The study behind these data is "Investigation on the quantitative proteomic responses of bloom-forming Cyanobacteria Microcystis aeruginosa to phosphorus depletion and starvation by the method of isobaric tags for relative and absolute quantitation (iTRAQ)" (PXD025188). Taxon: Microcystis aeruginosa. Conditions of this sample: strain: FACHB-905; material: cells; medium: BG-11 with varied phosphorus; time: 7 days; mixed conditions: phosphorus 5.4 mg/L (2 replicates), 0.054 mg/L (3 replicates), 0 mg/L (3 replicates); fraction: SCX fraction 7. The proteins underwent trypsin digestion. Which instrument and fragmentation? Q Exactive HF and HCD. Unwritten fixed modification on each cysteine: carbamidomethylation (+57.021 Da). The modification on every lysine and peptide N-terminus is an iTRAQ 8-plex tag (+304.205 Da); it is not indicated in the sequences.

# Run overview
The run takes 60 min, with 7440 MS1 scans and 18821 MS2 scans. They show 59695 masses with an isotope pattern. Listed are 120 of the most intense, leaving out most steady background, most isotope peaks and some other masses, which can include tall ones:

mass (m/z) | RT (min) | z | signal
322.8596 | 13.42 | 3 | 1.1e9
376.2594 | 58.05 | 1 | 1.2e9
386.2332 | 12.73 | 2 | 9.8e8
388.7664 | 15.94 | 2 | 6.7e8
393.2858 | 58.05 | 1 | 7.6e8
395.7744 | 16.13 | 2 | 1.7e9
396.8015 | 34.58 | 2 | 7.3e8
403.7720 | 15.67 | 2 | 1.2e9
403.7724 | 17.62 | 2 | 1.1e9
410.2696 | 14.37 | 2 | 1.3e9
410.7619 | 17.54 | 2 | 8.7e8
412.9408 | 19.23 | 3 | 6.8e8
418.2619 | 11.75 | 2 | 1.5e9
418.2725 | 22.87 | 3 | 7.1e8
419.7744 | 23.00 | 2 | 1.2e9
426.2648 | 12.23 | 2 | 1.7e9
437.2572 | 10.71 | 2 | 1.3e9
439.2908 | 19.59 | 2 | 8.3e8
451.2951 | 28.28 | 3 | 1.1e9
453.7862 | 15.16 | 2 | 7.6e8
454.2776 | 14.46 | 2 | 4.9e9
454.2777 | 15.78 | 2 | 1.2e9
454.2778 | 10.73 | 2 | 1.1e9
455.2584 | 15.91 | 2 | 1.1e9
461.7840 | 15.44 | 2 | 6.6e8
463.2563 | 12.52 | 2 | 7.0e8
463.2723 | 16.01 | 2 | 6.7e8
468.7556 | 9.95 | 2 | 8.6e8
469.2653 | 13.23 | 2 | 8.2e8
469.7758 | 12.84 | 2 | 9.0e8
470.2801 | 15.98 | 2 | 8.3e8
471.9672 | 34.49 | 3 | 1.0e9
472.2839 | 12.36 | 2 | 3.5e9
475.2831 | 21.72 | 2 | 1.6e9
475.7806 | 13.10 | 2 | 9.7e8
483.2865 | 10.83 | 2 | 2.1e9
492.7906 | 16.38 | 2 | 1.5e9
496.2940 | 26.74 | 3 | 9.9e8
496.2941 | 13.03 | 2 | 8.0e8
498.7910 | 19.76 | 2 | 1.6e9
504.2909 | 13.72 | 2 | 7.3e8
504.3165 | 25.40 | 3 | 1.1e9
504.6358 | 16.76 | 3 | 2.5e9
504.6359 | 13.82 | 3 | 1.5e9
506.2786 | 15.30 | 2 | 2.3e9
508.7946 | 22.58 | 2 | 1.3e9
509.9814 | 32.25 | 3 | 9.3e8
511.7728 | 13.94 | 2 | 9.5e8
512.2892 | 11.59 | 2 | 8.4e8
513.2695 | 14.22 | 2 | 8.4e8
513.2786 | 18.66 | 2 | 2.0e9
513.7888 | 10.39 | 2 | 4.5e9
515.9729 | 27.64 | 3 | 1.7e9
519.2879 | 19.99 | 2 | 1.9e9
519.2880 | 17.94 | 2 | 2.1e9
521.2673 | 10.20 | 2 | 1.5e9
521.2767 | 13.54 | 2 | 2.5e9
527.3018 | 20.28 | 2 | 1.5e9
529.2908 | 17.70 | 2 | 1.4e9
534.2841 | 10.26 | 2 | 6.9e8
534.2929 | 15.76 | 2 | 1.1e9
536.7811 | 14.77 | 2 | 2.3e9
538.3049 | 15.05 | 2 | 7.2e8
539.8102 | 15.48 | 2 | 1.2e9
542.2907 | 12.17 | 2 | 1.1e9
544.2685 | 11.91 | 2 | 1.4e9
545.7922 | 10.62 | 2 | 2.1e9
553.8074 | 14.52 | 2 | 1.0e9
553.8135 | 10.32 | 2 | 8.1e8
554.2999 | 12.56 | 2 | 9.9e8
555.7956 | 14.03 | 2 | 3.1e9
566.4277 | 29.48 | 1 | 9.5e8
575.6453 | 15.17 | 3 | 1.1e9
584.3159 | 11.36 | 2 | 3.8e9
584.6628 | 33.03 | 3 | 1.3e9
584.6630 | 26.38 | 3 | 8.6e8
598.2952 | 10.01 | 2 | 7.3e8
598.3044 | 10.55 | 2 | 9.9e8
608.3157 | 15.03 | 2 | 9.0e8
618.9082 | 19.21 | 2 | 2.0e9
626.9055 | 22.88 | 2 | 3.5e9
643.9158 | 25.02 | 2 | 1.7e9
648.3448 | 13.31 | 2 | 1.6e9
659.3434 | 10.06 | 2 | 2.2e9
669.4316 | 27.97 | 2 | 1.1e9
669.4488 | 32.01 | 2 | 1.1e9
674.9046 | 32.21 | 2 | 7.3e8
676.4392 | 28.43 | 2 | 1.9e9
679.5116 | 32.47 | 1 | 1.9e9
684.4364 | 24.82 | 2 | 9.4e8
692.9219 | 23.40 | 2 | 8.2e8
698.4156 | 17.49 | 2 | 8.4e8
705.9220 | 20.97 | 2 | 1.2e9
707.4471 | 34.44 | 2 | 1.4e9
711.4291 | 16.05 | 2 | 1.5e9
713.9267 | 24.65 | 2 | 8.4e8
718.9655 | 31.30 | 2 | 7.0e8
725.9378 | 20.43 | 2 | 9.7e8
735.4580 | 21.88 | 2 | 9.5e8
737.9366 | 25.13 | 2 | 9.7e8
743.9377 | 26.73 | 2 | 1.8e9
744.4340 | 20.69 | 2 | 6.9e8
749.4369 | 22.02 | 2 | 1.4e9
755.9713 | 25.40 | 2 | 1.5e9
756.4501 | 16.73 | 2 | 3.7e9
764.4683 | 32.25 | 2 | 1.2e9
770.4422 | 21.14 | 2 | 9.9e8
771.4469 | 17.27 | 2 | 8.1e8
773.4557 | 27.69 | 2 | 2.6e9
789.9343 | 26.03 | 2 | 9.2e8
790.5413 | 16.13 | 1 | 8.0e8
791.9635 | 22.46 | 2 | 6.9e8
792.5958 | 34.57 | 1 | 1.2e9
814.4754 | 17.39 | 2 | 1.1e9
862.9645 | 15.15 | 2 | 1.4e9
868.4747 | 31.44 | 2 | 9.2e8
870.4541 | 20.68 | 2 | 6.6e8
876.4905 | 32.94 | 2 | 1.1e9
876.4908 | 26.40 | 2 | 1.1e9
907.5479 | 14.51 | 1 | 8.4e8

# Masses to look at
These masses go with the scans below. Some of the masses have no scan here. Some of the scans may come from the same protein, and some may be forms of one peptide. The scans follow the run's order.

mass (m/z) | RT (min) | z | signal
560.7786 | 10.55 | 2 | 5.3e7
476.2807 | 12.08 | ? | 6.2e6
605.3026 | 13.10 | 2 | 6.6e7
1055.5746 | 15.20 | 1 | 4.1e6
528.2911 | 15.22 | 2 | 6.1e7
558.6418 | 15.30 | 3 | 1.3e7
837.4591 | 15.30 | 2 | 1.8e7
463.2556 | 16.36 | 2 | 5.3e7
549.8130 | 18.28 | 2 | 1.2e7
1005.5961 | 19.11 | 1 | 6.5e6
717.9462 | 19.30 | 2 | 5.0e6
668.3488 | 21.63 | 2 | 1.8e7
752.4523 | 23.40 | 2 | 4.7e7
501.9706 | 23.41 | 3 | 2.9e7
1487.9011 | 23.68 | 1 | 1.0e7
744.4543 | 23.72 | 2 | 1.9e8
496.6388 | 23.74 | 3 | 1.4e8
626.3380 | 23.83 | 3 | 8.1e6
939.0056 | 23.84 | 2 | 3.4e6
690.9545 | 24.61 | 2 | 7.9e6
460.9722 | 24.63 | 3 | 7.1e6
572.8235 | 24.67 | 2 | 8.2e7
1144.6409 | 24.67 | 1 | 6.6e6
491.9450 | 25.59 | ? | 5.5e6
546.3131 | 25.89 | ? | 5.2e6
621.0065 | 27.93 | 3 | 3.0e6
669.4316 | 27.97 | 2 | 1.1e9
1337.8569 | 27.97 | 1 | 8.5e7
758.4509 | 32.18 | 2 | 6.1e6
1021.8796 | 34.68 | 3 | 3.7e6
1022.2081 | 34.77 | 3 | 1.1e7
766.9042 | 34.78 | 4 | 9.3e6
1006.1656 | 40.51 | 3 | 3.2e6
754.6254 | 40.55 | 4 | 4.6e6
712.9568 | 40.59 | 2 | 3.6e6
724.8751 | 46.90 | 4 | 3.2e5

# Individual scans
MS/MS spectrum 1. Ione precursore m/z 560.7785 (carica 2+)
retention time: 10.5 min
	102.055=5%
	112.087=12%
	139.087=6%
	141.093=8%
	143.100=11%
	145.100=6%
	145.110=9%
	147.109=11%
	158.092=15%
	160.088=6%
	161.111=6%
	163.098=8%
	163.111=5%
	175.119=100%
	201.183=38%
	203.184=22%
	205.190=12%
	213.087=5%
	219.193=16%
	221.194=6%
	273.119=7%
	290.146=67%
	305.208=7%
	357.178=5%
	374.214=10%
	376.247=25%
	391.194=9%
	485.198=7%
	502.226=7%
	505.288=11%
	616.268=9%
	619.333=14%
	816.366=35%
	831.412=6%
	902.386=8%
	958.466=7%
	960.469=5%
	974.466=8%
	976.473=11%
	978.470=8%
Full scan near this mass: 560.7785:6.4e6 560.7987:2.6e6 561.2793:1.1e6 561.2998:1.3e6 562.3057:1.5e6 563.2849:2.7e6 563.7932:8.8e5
Best match: AENPDDR (98%)
From: Uncharacterized protein (MAE_30690, B0JKV2)
Identified fragments:
102.055,immonium E
112.087,immonium R-NH3
158.092,y1-NH3
175.119,y1
213.087,int(PD)
273.119,y2-NH3
290.146,y2
376.247,b1
485.198,y4-NH3
502.226,y4
505.288,b2
616.268,y5
619.333,b3
831.412,b5

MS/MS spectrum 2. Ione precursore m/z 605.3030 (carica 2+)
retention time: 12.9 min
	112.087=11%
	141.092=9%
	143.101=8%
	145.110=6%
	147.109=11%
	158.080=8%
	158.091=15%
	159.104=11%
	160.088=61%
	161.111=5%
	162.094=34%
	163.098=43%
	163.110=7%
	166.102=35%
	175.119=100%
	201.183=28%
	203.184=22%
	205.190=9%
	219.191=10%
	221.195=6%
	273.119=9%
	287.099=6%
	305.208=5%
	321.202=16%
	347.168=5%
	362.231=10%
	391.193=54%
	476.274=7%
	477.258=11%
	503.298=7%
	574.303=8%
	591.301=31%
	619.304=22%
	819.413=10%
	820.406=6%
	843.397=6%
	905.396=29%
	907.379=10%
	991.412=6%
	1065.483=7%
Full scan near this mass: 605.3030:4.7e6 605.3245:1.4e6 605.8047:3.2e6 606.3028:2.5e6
Best match: GNDIDTDR (95%)
From: 3-isopropylmalate dehydratase small subunit (leuD, B0JNT2)
Identified fragments:
112.087,immonium R-NH3
158.091,y1-NH3
175.119,y1
273.119,y2-NH3
362.231,b1
391.193,y3
476.274,b2
591.301,b3
619.304,y5
819.413,b5

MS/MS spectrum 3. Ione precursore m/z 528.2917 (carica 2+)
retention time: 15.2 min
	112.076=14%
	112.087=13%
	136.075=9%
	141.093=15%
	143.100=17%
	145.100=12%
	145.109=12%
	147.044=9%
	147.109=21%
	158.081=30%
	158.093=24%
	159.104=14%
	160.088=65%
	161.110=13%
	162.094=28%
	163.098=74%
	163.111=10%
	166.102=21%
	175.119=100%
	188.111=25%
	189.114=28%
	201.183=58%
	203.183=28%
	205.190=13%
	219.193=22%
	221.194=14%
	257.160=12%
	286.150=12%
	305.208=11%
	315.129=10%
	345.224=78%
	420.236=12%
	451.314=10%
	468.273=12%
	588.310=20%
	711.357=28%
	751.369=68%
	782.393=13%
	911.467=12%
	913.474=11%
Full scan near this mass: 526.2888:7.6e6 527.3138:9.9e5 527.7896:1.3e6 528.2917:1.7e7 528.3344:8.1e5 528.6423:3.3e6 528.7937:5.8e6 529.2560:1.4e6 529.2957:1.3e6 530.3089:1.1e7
Best match: YGADAVR (90%)
From: Methionine--tRNA ligase (metS, B0JSE9)
Identified fragments:
112.087,immonium R-NH3
136.075,immonium Y
158.093,y1-NH3
175.119,y1
257.160,y2-NH3
286.150,y6-NH3^2
315.129,int(GADA)
345.224,y3
468.273,b1
588.310,y6
711.357,b4
782.393,b5

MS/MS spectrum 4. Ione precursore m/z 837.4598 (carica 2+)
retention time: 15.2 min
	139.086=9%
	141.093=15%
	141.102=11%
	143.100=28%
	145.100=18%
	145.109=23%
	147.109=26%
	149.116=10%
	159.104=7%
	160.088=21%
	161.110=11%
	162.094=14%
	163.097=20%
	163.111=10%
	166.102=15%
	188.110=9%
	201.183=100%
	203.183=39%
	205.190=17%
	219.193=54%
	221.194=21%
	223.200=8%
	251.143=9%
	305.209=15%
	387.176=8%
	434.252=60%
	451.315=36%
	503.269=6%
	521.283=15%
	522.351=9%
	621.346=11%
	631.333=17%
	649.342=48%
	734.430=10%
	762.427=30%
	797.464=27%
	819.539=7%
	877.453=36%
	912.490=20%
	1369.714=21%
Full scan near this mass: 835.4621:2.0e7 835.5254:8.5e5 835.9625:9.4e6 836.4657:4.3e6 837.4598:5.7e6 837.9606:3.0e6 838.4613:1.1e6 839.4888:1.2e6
Best match: ESQIN[Deamidated]SSTAK (99%)
From: DNA topoisomerase 1 (topA, B0JHS3)
Identified fragments:
305.209,whole tag
434.252,b1
451.315,y1
503.269,b2-H2O
521.283,b2
522.351,y2
621.346,a3
631.333,b3-H2O
649.342,b3
734.430,a4
762.427,b4
797.464,y5
877.453,b5
912.490,y6

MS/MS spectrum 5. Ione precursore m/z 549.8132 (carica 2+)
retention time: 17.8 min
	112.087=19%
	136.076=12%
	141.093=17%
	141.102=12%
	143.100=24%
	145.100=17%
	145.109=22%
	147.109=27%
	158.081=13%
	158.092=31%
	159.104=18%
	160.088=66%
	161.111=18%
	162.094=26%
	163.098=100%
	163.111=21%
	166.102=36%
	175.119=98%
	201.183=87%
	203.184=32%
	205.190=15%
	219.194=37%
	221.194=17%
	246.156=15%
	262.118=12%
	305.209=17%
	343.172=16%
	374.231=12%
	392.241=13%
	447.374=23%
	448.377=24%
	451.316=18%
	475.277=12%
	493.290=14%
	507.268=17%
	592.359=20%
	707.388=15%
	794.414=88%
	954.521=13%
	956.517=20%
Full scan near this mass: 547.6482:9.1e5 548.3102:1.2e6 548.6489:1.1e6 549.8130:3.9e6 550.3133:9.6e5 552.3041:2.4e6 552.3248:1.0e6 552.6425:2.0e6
Best match: STVFNAR (98%)
From: Carboxysome assembly protein CcmM (ccmM, B0JVM0)
Identified fragments:
112.087,immonium R-NH3
158.092,y1-NH3
175.119,y1
246.156,y2
343.172,y3-NH3
392.241,b1
475.277,b2-H2O
493.290,b2
507.268,y4
592.359,b3
707.388,y6

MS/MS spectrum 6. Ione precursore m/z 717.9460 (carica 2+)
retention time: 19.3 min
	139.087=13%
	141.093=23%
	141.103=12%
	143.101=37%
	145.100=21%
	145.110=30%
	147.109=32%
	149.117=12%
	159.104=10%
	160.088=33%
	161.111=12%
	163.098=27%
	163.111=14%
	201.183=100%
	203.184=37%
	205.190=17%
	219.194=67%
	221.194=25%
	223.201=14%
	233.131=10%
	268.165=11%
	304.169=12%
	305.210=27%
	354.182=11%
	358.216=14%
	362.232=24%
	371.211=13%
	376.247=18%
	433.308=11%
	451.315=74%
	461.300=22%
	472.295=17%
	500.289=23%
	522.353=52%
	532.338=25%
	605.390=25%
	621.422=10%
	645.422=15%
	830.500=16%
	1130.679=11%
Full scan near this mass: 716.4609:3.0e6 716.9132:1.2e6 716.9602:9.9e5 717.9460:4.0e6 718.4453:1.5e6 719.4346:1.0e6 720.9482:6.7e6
Best match: GVALANPGK (99%)
From: Transketolase (MAE_61820, B0JKF0)
Identified fragments:
305.210,whole tag
362.232,b1
433.308,a2
451.315,y1
461.300,b2
532.338,b3
605.390,y3
645.422,b4
830.500,b6

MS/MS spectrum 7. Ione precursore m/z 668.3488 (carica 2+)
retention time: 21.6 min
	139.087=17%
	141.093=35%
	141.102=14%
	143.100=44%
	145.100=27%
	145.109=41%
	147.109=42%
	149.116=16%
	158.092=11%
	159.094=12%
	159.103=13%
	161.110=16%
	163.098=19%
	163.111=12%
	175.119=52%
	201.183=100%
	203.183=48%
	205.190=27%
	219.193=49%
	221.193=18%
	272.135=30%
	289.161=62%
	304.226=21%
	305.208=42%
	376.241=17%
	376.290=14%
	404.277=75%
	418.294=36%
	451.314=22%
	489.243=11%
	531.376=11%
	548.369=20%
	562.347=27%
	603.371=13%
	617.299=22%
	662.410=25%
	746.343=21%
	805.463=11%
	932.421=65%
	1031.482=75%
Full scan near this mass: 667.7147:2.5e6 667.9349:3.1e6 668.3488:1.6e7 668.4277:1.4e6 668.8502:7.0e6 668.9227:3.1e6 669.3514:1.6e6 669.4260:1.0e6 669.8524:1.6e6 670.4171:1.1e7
Best match: VWEQAENR (99%)
From: Ornithine carbamoyltransferase (argF, B0JGG6)
Identified fragments:
158.092,y1-NH3
159.094,immonium W
175.119,y1
272.135,y2-NH3
289.161,y2
404.277,b1
489.243,y4
617.299,y5
746.343,y6
932.421,y7

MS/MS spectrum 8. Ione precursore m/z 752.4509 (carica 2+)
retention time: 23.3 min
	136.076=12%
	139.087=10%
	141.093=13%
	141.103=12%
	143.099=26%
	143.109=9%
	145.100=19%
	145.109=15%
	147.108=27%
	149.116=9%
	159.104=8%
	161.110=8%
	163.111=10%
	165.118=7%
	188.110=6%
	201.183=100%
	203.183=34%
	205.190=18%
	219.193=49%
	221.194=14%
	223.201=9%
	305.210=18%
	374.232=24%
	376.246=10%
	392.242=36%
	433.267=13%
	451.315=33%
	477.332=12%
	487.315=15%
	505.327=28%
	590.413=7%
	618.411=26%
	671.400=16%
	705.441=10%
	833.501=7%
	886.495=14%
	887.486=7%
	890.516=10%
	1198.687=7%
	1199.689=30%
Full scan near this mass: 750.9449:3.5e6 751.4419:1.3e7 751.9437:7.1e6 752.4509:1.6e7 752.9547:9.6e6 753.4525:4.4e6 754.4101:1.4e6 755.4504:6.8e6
Best match: SLLSQGYK (99%)
From: Carboxysome assembly protein CcmM (ccmM, B0JVM0)
Identified fragments:
136.076,immonium Y
305.210,whole tag
392.242,b1
451.315,y1
477.332,a2
487.315,b2-H2O
505.327,b2
590.413,a3
618.411,b3
671.400,y3
705.441,b4
833.501,b5
886.495,y5
890.516,b6

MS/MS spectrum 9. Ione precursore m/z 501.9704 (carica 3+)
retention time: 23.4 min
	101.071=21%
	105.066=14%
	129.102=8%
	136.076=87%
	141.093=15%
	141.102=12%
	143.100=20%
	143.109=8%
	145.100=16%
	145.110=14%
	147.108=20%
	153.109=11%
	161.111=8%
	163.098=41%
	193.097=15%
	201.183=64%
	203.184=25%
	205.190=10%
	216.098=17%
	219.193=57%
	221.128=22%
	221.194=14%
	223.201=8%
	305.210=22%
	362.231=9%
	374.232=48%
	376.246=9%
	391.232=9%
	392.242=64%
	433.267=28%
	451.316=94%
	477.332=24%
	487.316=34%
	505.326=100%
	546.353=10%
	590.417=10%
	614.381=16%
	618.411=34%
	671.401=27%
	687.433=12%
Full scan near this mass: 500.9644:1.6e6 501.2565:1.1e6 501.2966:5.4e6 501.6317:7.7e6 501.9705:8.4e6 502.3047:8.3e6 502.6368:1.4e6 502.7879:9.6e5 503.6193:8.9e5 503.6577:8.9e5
The same neutral mass as scan 8, at another charge and at about the same time. Shared peaks include that scan's b1, b2, b3, y1 and y3.
Best match: SLLSQGYK (99%)
From: Carboxysome assembly protein CcmM (ccmM, B0JVM0)
Identified fragments:
101.071,immonium Q
136.076,immonium Y
216.098,int(SQ)
305.210,whole tag
392.242,b1
451.316,y1
477.332,a2
487.316,b2-H2O
505.326,b2
590.417,a3
614.381,y2
618.411,b3
671.401,y3
687.433,b4-H2O

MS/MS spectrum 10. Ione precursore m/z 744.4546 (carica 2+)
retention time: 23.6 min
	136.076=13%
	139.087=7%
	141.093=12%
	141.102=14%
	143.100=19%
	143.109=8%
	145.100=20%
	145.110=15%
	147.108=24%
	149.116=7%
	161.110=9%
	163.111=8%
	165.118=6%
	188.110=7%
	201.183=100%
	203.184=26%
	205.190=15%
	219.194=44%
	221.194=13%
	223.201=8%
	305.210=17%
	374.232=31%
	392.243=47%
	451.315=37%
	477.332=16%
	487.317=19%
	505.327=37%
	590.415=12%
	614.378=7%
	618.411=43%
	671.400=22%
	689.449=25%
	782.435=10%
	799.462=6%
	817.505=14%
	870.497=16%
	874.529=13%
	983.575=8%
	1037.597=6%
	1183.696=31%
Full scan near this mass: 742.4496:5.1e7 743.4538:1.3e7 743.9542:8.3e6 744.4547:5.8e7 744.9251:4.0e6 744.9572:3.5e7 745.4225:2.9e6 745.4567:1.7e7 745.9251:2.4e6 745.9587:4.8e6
Best match: SLLAQGYK (99%)
From: Carboxysome assembly protein CcmM (ccmM, B0JVM0)
Identified fragments:
136.076,immonium Y
305.210,whole tag
392.243,b1
451.315,y1
477.332,a2
487.317,b2-H2O
505.327,b2
590.415,a3
614.378,y2
618.411,b3
671.400,y3
689.449,b4
782.435,y4-NH3
799.462,y4
817.505,b5
870.497,y5
874.529,b6
983.575,y6
1037.597,b7

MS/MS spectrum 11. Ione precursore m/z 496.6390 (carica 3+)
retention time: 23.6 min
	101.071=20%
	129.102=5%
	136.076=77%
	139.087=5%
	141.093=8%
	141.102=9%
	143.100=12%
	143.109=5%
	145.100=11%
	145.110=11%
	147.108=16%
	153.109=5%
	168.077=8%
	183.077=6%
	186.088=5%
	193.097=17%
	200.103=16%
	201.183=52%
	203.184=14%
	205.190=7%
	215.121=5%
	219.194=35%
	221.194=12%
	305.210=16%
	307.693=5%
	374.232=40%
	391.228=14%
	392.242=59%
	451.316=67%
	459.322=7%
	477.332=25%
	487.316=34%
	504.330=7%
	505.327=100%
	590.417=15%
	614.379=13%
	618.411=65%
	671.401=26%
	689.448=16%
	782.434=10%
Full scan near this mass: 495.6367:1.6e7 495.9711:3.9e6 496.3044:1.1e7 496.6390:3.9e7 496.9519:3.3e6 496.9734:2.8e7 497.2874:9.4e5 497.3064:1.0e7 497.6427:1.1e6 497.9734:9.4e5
The same neutral mass as scan 10, in a different charge state and at about the same time. Shared peaks include that scan's b1, b2, b3, b4, y1, y2 and y3.
Best match: SLLAQGYK (99%)
From: Carboxysome assembly protein CcmM (ccmM, B0JVM0)
Identified fragments:
101.071,immonium Q
136.076,immonium Y
186.088,int(QG)
200.103,int(AQ)
305.210,whole tag
307.693,y2^2
392.242,b1
451.316,y1
477.332,a2
487.316,b2-H2O
505.327,b2
590.417,a3
614.379,y2
618.411,b3
671.401,y3
689.448,b4
782.434,y4-NH3

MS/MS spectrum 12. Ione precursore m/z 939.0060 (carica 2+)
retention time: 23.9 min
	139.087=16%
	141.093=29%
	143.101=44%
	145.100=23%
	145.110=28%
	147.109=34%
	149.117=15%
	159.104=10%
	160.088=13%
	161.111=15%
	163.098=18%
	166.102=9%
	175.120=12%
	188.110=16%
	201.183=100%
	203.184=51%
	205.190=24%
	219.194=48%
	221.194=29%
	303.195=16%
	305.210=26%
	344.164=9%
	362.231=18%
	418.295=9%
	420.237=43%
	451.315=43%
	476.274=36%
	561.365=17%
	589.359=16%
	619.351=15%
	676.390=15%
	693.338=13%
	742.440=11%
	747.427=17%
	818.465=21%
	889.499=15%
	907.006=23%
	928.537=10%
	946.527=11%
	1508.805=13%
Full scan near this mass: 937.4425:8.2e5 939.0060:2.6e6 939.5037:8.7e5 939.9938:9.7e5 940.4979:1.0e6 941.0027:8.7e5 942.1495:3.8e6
Best match: GNLSAAAGFGM[Oxidation]EK (99%)
From: Transketolase (MAE_61820, B0JKF0)
Identified fragments:
305.210,whole tag
362.231,b1
451.315,y1
476.274,b2
561.365,a3
589.359,b3
676.390,b4
747.427,b5
818.465,b6
889.499,b7
907.006,precursor-CH4SO^2
946.527,b8

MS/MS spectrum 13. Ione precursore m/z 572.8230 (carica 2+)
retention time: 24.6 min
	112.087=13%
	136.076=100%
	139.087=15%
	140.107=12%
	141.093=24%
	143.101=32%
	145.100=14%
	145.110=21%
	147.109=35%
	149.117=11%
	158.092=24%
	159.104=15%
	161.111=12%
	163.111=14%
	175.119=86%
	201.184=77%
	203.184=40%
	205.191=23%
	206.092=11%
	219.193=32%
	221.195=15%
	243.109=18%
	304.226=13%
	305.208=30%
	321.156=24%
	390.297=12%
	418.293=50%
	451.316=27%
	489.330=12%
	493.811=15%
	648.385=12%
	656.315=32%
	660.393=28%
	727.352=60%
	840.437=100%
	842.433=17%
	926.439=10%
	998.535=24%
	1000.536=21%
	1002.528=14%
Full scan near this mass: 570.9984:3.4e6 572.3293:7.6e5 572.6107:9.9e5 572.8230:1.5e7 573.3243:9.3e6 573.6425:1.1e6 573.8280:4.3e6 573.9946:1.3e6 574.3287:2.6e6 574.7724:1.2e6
Best match: IAGNFYR (95%)
From: Putative restriction endonuclease domain-containing protein (MAE_43660, B0JT85)
Identified fragments:
112.087,immonium R-NH3
136.076,immonium Y
158.092,y1-NH3
175.119,y1
243.109,int(AGN)
321.156,y2-NH3
390.297,a1
418.293,b1
489.330,b2
656.315,y5
660.393,b4
727.352,y6

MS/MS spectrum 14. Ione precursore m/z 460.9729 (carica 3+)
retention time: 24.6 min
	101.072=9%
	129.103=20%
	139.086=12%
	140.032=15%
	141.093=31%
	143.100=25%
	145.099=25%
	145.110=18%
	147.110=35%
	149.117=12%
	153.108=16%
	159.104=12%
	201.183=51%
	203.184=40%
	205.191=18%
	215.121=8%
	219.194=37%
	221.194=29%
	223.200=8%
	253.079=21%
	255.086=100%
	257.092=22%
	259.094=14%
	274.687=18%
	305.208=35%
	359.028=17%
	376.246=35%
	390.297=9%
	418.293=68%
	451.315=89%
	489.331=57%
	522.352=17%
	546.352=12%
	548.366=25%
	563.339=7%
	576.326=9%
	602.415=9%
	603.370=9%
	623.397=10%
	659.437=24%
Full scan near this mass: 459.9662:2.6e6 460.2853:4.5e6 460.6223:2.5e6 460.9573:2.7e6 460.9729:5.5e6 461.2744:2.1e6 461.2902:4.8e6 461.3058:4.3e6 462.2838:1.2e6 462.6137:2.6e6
Best match: LAIGVTAK (99%)
From: Uncharacterized protein (MAE_30690, B0JKV2)
Identified fragments:
390.297,a1
418.293,b1
451.315,y1
489.331,b2
522.352,y2
602.415,b3
623.397,y3
659.437,b4

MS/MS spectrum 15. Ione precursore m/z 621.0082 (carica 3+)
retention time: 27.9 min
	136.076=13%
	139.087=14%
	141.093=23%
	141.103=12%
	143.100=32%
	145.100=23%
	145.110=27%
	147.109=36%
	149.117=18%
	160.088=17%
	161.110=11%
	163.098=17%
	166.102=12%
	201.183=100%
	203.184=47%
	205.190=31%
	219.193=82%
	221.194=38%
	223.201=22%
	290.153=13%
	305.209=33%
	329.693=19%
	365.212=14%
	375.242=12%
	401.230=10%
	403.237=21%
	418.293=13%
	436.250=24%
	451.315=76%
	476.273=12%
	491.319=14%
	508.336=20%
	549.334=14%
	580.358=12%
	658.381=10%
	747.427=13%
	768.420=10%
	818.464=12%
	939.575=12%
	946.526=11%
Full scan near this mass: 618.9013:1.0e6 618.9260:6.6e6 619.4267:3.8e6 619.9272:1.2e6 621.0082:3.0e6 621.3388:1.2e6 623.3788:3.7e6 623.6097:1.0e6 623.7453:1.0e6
Relative to scan 12, the neutral mass is about 15.99 Da lighter. The peaks in common include that scan's b2, b5, b6, b8 and y1.
Best match: GNLSAAAGFGMEK (99%)
From: Transketolase (MAE_61820, B0JKF0)
Identified fragments:
305.209,whole tag
451.315,y1
476.273,b2
580.358,y2
658.381,b4-H2O
747.427,b5
768.420,y4
818.464,b6
946.526,b8

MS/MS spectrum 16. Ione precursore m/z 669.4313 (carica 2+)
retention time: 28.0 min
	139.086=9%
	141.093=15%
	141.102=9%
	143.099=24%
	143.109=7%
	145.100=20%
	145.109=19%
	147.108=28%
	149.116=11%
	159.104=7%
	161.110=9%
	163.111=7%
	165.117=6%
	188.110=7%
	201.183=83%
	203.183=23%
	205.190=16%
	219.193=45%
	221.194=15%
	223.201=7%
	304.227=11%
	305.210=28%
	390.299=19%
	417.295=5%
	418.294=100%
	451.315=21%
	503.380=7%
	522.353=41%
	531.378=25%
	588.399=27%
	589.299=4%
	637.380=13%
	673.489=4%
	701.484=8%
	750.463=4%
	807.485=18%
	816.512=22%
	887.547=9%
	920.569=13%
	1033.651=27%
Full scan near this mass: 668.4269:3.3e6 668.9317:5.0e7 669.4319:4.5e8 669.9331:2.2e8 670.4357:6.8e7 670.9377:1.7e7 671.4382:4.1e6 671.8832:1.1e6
Best match: LLGIDAK (99%)
From: Carboxysome assembly protein CcmM (ccmM, B0JVM0)
Identified fragments:
305.210,whole tag
390.299,a1
418.294,b1
451.315,y1
503.380,a2
522.353,y2
531.378,b2
588.399,b3
637.380,y3
673.489,a4
701.484,b4
750.463,y4
807.485,y5
816.512,b5
887.547,b6
920.569,y6

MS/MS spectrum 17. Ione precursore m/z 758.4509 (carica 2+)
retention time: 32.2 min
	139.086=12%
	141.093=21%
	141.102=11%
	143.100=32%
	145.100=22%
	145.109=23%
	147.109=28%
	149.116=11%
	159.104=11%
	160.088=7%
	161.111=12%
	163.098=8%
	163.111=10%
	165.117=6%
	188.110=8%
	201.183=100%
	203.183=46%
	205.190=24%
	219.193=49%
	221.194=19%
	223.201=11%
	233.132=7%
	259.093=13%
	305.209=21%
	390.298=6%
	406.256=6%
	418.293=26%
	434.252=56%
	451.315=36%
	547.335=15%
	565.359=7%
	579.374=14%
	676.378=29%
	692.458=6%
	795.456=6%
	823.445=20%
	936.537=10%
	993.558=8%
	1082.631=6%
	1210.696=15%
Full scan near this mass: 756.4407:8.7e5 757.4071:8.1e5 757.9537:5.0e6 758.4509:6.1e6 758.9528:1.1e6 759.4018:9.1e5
Best match: ELEFLGAK as its M+1 isotope (99%)
From: Putative DNA methylase (MAE_09530, B0JRM5)
Identified fragments:
305.209,whole tag
406.256,a1
434.252,b1
451.315,y1
547.335,b2
579.374,y3
676.378,b3
692.458,y4
795.456,a4
823.445,b4
936.537,b5
993.558,b6

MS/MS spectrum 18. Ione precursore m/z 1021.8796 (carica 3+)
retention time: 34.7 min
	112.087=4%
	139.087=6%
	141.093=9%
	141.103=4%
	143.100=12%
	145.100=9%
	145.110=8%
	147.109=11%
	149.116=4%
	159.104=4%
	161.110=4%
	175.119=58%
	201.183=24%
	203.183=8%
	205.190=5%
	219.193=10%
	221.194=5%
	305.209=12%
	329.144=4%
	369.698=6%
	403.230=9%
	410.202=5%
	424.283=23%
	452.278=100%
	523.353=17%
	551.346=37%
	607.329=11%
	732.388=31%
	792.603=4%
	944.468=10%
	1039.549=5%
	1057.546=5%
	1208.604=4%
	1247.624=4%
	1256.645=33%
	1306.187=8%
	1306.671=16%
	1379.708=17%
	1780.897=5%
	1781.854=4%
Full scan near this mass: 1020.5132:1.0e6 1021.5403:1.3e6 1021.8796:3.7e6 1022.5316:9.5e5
Best match: FVPSGSVITSQQQADRLPDVTEIDR as its M+1 isotope (85%)
From: Carboxysome assembly protein CcmM (ccmM, B0JVM0)
Identified fragments:
112.087,immonium R-NH3
175.119,y1
329.144,int(PSGS)
403.230,y3
424.283,a1
452.278,b1
523.353,a2
551.346,b2
607.329,y10^2
732.388,y6
944.468,y8
1039.549,y9-H2O
1057.546,y9
1247.624,y23-H2O^2
1256.645,y23^2
1306.187,y24^2

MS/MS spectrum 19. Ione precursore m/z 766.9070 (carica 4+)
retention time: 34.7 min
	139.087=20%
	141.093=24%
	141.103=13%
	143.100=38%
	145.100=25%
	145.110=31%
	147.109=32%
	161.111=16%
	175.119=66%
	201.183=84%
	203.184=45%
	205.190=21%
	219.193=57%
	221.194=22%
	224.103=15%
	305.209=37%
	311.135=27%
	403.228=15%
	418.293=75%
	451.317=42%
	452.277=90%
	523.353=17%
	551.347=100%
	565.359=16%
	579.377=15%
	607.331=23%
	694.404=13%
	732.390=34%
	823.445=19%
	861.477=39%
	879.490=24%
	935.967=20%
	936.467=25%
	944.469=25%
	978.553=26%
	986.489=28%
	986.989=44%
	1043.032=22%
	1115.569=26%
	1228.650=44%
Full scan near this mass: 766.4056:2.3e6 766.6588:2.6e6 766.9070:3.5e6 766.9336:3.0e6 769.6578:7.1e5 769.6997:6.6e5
Best match: FVPSGSVITSQQQADRLPDVTEIDR as its M+2 isotope (90%)
From: Carboxysome assembly protein CcmM (ccmM, B0JVM0)
Identified fragments:
175.119,y1
403.228,y3
452.277,b1
523.353,a2
551.347,b2
607.331,y10^2
732.390,y6
861.477,b6-H2O
879.490,b6
935.967,y16^2
936.467,y16^2 iso1
944.469,y8
978.553,b7
986.489,y17^2
986.989,y17^2 iso1
1043.032,y18^2

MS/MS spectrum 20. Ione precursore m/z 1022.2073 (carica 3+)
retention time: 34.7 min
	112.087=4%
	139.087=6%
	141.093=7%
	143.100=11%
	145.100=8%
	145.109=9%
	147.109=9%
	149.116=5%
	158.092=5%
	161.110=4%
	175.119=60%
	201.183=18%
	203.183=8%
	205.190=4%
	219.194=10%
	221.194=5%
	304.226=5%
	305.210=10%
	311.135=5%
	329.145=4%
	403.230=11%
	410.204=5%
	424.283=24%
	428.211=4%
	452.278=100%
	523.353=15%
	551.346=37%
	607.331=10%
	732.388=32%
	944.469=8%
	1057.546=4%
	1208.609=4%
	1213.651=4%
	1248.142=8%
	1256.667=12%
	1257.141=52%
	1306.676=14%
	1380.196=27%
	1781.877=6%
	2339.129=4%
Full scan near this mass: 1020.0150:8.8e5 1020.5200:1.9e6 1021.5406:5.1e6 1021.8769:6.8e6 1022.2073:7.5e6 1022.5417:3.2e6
Best match: FVPSGSVITSQQQADRLPDVTEIDR as its M+2 isotope (60%); FVPSGSVITSQQ[Deamidated]QADRLPDVTEIDR as its M+1 isotope (10%); FVPSGSVITSQQQ[Deamidated]ADRLPDVTEIDR as its M+1 isotope (10%); FVPSGSVITSQ[Deamidated]QQADRLPDVTEIDR as its M+1 isotope (10%)
From: Carboxysome assembly protein CcmM (ccmM, B0JVM0)
Identified fragments (top candidate):
112.087,immonium R-NH3
158.092,y1-NH3
175.119,y1
305.210,whole tag
329.145,int(PSGS)
403.230,y3
424.283,a1
428.211,int(PSGSV)
452.278,b1
523.353,a2
551.346,b2
607.331,y10^2
732.388,y6
944.469,y8
1057.546,y9
1213.651,y10

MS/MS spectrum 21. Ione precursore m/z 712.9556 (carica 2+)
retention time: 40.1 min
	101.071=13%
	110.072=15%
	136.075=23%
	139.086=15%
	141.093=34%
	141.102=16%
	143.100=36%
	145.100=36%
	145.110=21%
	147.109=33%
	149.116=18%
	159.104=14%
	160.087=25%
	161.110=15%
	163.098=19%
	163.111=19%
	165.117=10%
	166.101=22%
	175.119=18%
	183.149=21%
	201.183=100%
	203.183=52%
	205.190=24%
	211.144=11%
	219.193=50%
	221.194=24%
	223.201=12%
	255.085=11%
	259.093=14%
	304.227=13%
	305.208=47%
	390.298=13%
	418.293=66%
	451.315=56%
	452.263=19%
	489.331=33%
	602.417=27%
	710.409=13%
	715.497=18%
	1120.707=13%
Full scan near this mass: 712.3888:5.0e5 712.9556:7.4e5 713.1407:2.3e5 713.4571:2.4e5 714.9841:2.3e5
Best match: LALLMQK (55%)
From: N-acetylmuramic acid 6-phosphate etherase (murQ, B0JQG3), if the peptide is right
Identified fragments:
101.071,immonium Q
305.208,whole tag
390.298,a1
418.293,b1
451.315,y1
489.331,b2
602.417,b3
710.409,y3
715.497,b4

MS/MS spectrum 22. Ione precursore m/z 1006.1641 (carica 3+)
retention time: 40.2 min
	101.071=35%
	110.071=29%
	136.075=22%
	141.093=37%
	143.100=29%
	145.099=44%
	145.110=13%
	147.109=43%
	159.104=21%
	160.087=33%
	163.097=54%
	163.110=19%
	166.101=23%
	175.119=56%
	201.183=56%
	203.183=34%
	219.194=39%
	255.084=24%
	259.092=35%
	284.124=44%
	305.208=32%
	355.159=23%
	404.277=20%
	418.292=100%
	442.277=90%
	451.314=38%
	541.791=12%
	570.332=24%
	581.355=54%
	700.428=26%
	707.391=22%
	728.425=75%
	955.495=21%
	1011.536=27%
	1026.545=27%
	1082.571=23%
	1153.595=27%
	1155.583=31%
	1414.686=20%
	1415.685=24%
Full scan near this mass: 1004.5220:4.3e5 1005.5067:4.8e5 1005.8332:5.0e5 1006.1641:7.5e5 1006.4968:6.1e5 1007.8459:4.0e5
Best match: LYFPADAAQM[Oxidation]TACVEATFHQPGLR as its M+2 isotope (98%)
From: Transketolase (MAE_61820, B0JKF0)
Identified fragments:
101.071,immonium Q
110.071,immonium H
136.075,immonium Y
175.119,y1
284.124,int(PAD)
305.208,whole tag
355.159,int(PADA)
418.292,b1
442.277,y4
570.332,y5
581.355,b2
700.428,a3
707.391,y6
728.425,b3
955.495,y8
1011.536,b6
1026.545,y9
1082.571,b7
1153.595,b8
1155.583,y10
1414.686,y12
1415.685,y12 iso1

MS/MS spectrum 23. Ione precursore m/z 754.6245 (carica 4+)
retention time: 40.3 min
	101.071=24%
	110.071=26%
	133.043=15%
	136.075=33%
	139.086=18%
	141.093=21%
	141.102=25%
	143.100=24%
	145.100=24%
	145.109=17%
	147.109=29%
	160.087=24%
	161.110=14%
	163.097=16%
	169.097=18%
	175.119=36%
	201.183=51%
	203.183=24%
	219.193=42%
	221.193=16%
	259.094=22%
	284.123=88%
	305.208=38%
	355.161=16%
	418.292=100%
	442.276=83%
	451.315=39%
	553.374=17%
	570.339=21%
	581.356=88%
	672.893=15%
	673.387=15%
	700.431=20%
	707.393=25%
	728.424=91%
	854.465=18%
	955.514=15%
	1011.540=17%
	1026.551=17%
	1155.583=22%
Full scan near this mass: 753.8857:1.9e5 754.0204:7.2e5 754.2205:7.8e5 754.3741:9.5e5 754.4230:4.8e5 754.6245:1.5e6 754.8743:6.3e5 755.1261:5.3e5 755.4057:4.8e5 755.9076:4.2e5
Best match: LYFPADAAQM[Oxidation]TACVEATFHQPGLR as its M+1 isotope (98%)
From: Transketolase (MAE_61820, B0JKF0)
Identified fragments:
101.071,immonium Q
110.071,immonium H
133.043,immonium C(cam)
136.075,immonium Y
141.102,int(PA-CO)
169.097,int(PA)
175.119,y1
284.123,int(PAD)
355.161,int(PADA)
418.292,b1
442.276,y4
553.374,a2
570.339,y5
581.356,b2
700.431,a3
707.393,y6
728.424,b3
854.465,y7
955.514,y8
1011.540,b6
1026.551,y9
1155.583,y10

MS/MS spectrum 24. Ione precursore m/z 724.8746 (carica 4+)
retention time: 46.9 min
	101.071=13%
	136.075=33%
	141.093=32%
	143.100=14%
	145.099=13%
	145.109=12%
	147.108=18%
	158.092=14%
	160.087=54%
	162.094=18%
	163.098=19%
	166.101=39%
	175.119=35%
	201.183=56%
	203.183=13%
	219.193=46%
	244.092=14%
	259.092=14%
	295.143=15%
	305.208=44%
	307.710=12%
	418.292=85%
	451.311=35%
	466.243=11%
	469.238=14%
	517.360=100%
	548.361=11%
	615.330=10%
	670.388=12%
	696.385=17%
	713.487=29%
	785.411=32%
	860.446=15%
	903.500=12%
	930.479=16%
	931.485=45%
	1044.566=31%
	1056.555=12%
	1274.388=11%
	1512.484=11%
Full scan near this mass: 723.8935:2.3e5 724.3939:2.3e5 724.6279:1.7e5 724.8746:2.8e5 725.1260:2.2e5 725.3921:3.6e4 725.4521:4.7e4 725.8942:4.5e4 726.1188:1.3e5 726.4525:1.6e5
Best match: no peptide assigned

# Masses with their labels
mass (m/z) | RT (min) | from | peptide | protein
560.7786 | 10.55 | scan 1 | AENPDDR | Uncharacterized protein (B0JKV2)
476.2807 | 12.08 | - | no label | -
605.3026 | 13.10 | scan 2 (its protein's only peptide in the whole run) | GNDIDTDR | leuD (rests on one peptide)
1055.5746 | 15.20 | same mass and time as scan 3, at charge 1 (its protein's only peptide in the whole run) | YGADAVR | metS (rests on one peptide)
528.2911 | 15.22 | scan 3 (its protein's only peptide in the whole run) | YGADAVR | metS (rests on one peptide)
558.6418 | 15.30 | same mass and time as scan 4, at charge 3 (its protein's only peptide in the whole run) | ESQIN[Deamidated]SSTAK | topA (rests on one peptide)
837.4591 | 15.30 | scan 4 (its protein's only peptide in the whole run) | ESQIN[Deamidated]SSTAK | topA (rests on one peptide)
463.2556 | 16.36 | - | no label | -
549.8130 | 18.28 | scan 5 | STVFNAR | ccmM
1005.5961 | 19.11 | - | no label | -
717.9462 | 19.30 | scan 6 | GVALANPGK | Transketolase (B0JKF0)
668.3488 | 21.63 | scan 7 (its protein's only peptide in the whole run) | VWEQAENR | argF (rests on one peptide)
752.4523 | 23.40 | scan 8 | SLLSQGYK | ccmM
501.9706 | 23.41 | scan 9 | SLLSQGYK | ccmM
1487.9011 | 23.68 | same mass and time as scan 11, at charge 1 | SLLAQGYK | ccmM
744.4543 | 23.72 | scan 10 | SLLAQGYK | ccmM
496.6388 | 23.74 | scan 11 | SLLAQGYK | ccmM
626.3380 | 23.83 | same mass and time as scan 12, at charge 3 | GNLSAAAGFGM[Oxidation]EK | Transketolase (B0JKF0)
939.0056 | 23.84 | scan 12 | GNLSAAAGFGM[Oxidation]EK | Transketolase (B0JKF0)
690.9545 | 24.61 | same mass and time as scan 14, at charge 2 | LAIGVTAK | Uncharacterized protein (B0JKV2)
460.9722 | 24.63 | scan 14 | LAIGVTAK | Uncharacterized protein (B0JKV2)
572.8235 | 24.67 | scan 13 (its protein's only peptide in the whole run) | IAGNFYR | Putative restriction endonuclease domain-containing protein (B0JT85) (rests on one peptide)
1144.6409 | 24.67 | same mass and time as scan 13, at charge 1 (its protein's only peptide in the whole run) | IAGNFYR | Putative restriction endonuclease domain-containing protein (B0JT85) (rests on one peptide)
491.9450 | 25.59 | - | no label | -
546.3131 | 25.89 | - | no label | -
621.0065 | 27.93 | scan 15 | GNLSAAAGFGMEK | Transketolase (B0JKF0)
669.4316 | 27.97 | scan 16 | LLGIDAK | ccmM
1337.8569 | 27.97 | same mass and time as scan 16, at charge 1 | LLGIDAK | ccmM
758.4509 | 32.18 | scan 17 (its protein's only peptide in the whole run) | ELEFLGAK as its M+1 isotope | Putative DNA methylase (B0JRM5) (rests on one peptide)
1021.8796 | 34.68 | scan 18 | FVPSGSVITSQQQADRLPDVTEIDR as its M+1 isotope | ccmM
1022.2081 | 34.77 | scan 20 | FVPSGSVITSQQQADRLPDVTEIDR as its M+2 isotope (uncertain) | ccmM
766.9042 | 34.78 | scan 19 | FVPSGSVITSQQQADRLPDVTEIDR as its M+2 isotope | ccmM
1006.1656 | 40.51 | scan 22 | LYFPADAAQM[Oxidation]TACVEATFHQPGLR as its M+2 isotope | Transketolase (B0JKF0)
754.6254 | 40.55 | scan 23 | LYFPADAAQM[Oxidation]TACVEATFHQPGLR as its M+1 isotope | Transketolase (B0JKF0)
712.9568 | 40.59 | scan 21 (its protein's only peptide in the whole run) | LALLMQK (uncertain) | murQ, if the peptide is right (rests on one peptide)
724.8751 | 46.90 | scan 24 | no label | -

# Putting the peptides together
- Scans 1 and 14: 2 peptides of Uncharacterized protein (MAE_30690, B0JKV2). These scans cover residues 74-80 and 96-103 of its 138 residues.
- Scans 5, 8, 9, 10, 11, 16, 18, 19 and 20: 5 peptides of Carboxysome assembly protein CcmM (ccmM, B0JVM0). These scans cover residues 122-128, 151-175, 233-240, 455-462 and 510-516 of its 652 residues.
- Scans 6, 12, 15, 22 and 23: 3 peptides of Transketolase (MAE_61820, B0JKF0). These scans cover residues 150-158, 373-385 and 453-476 of its 633 residues.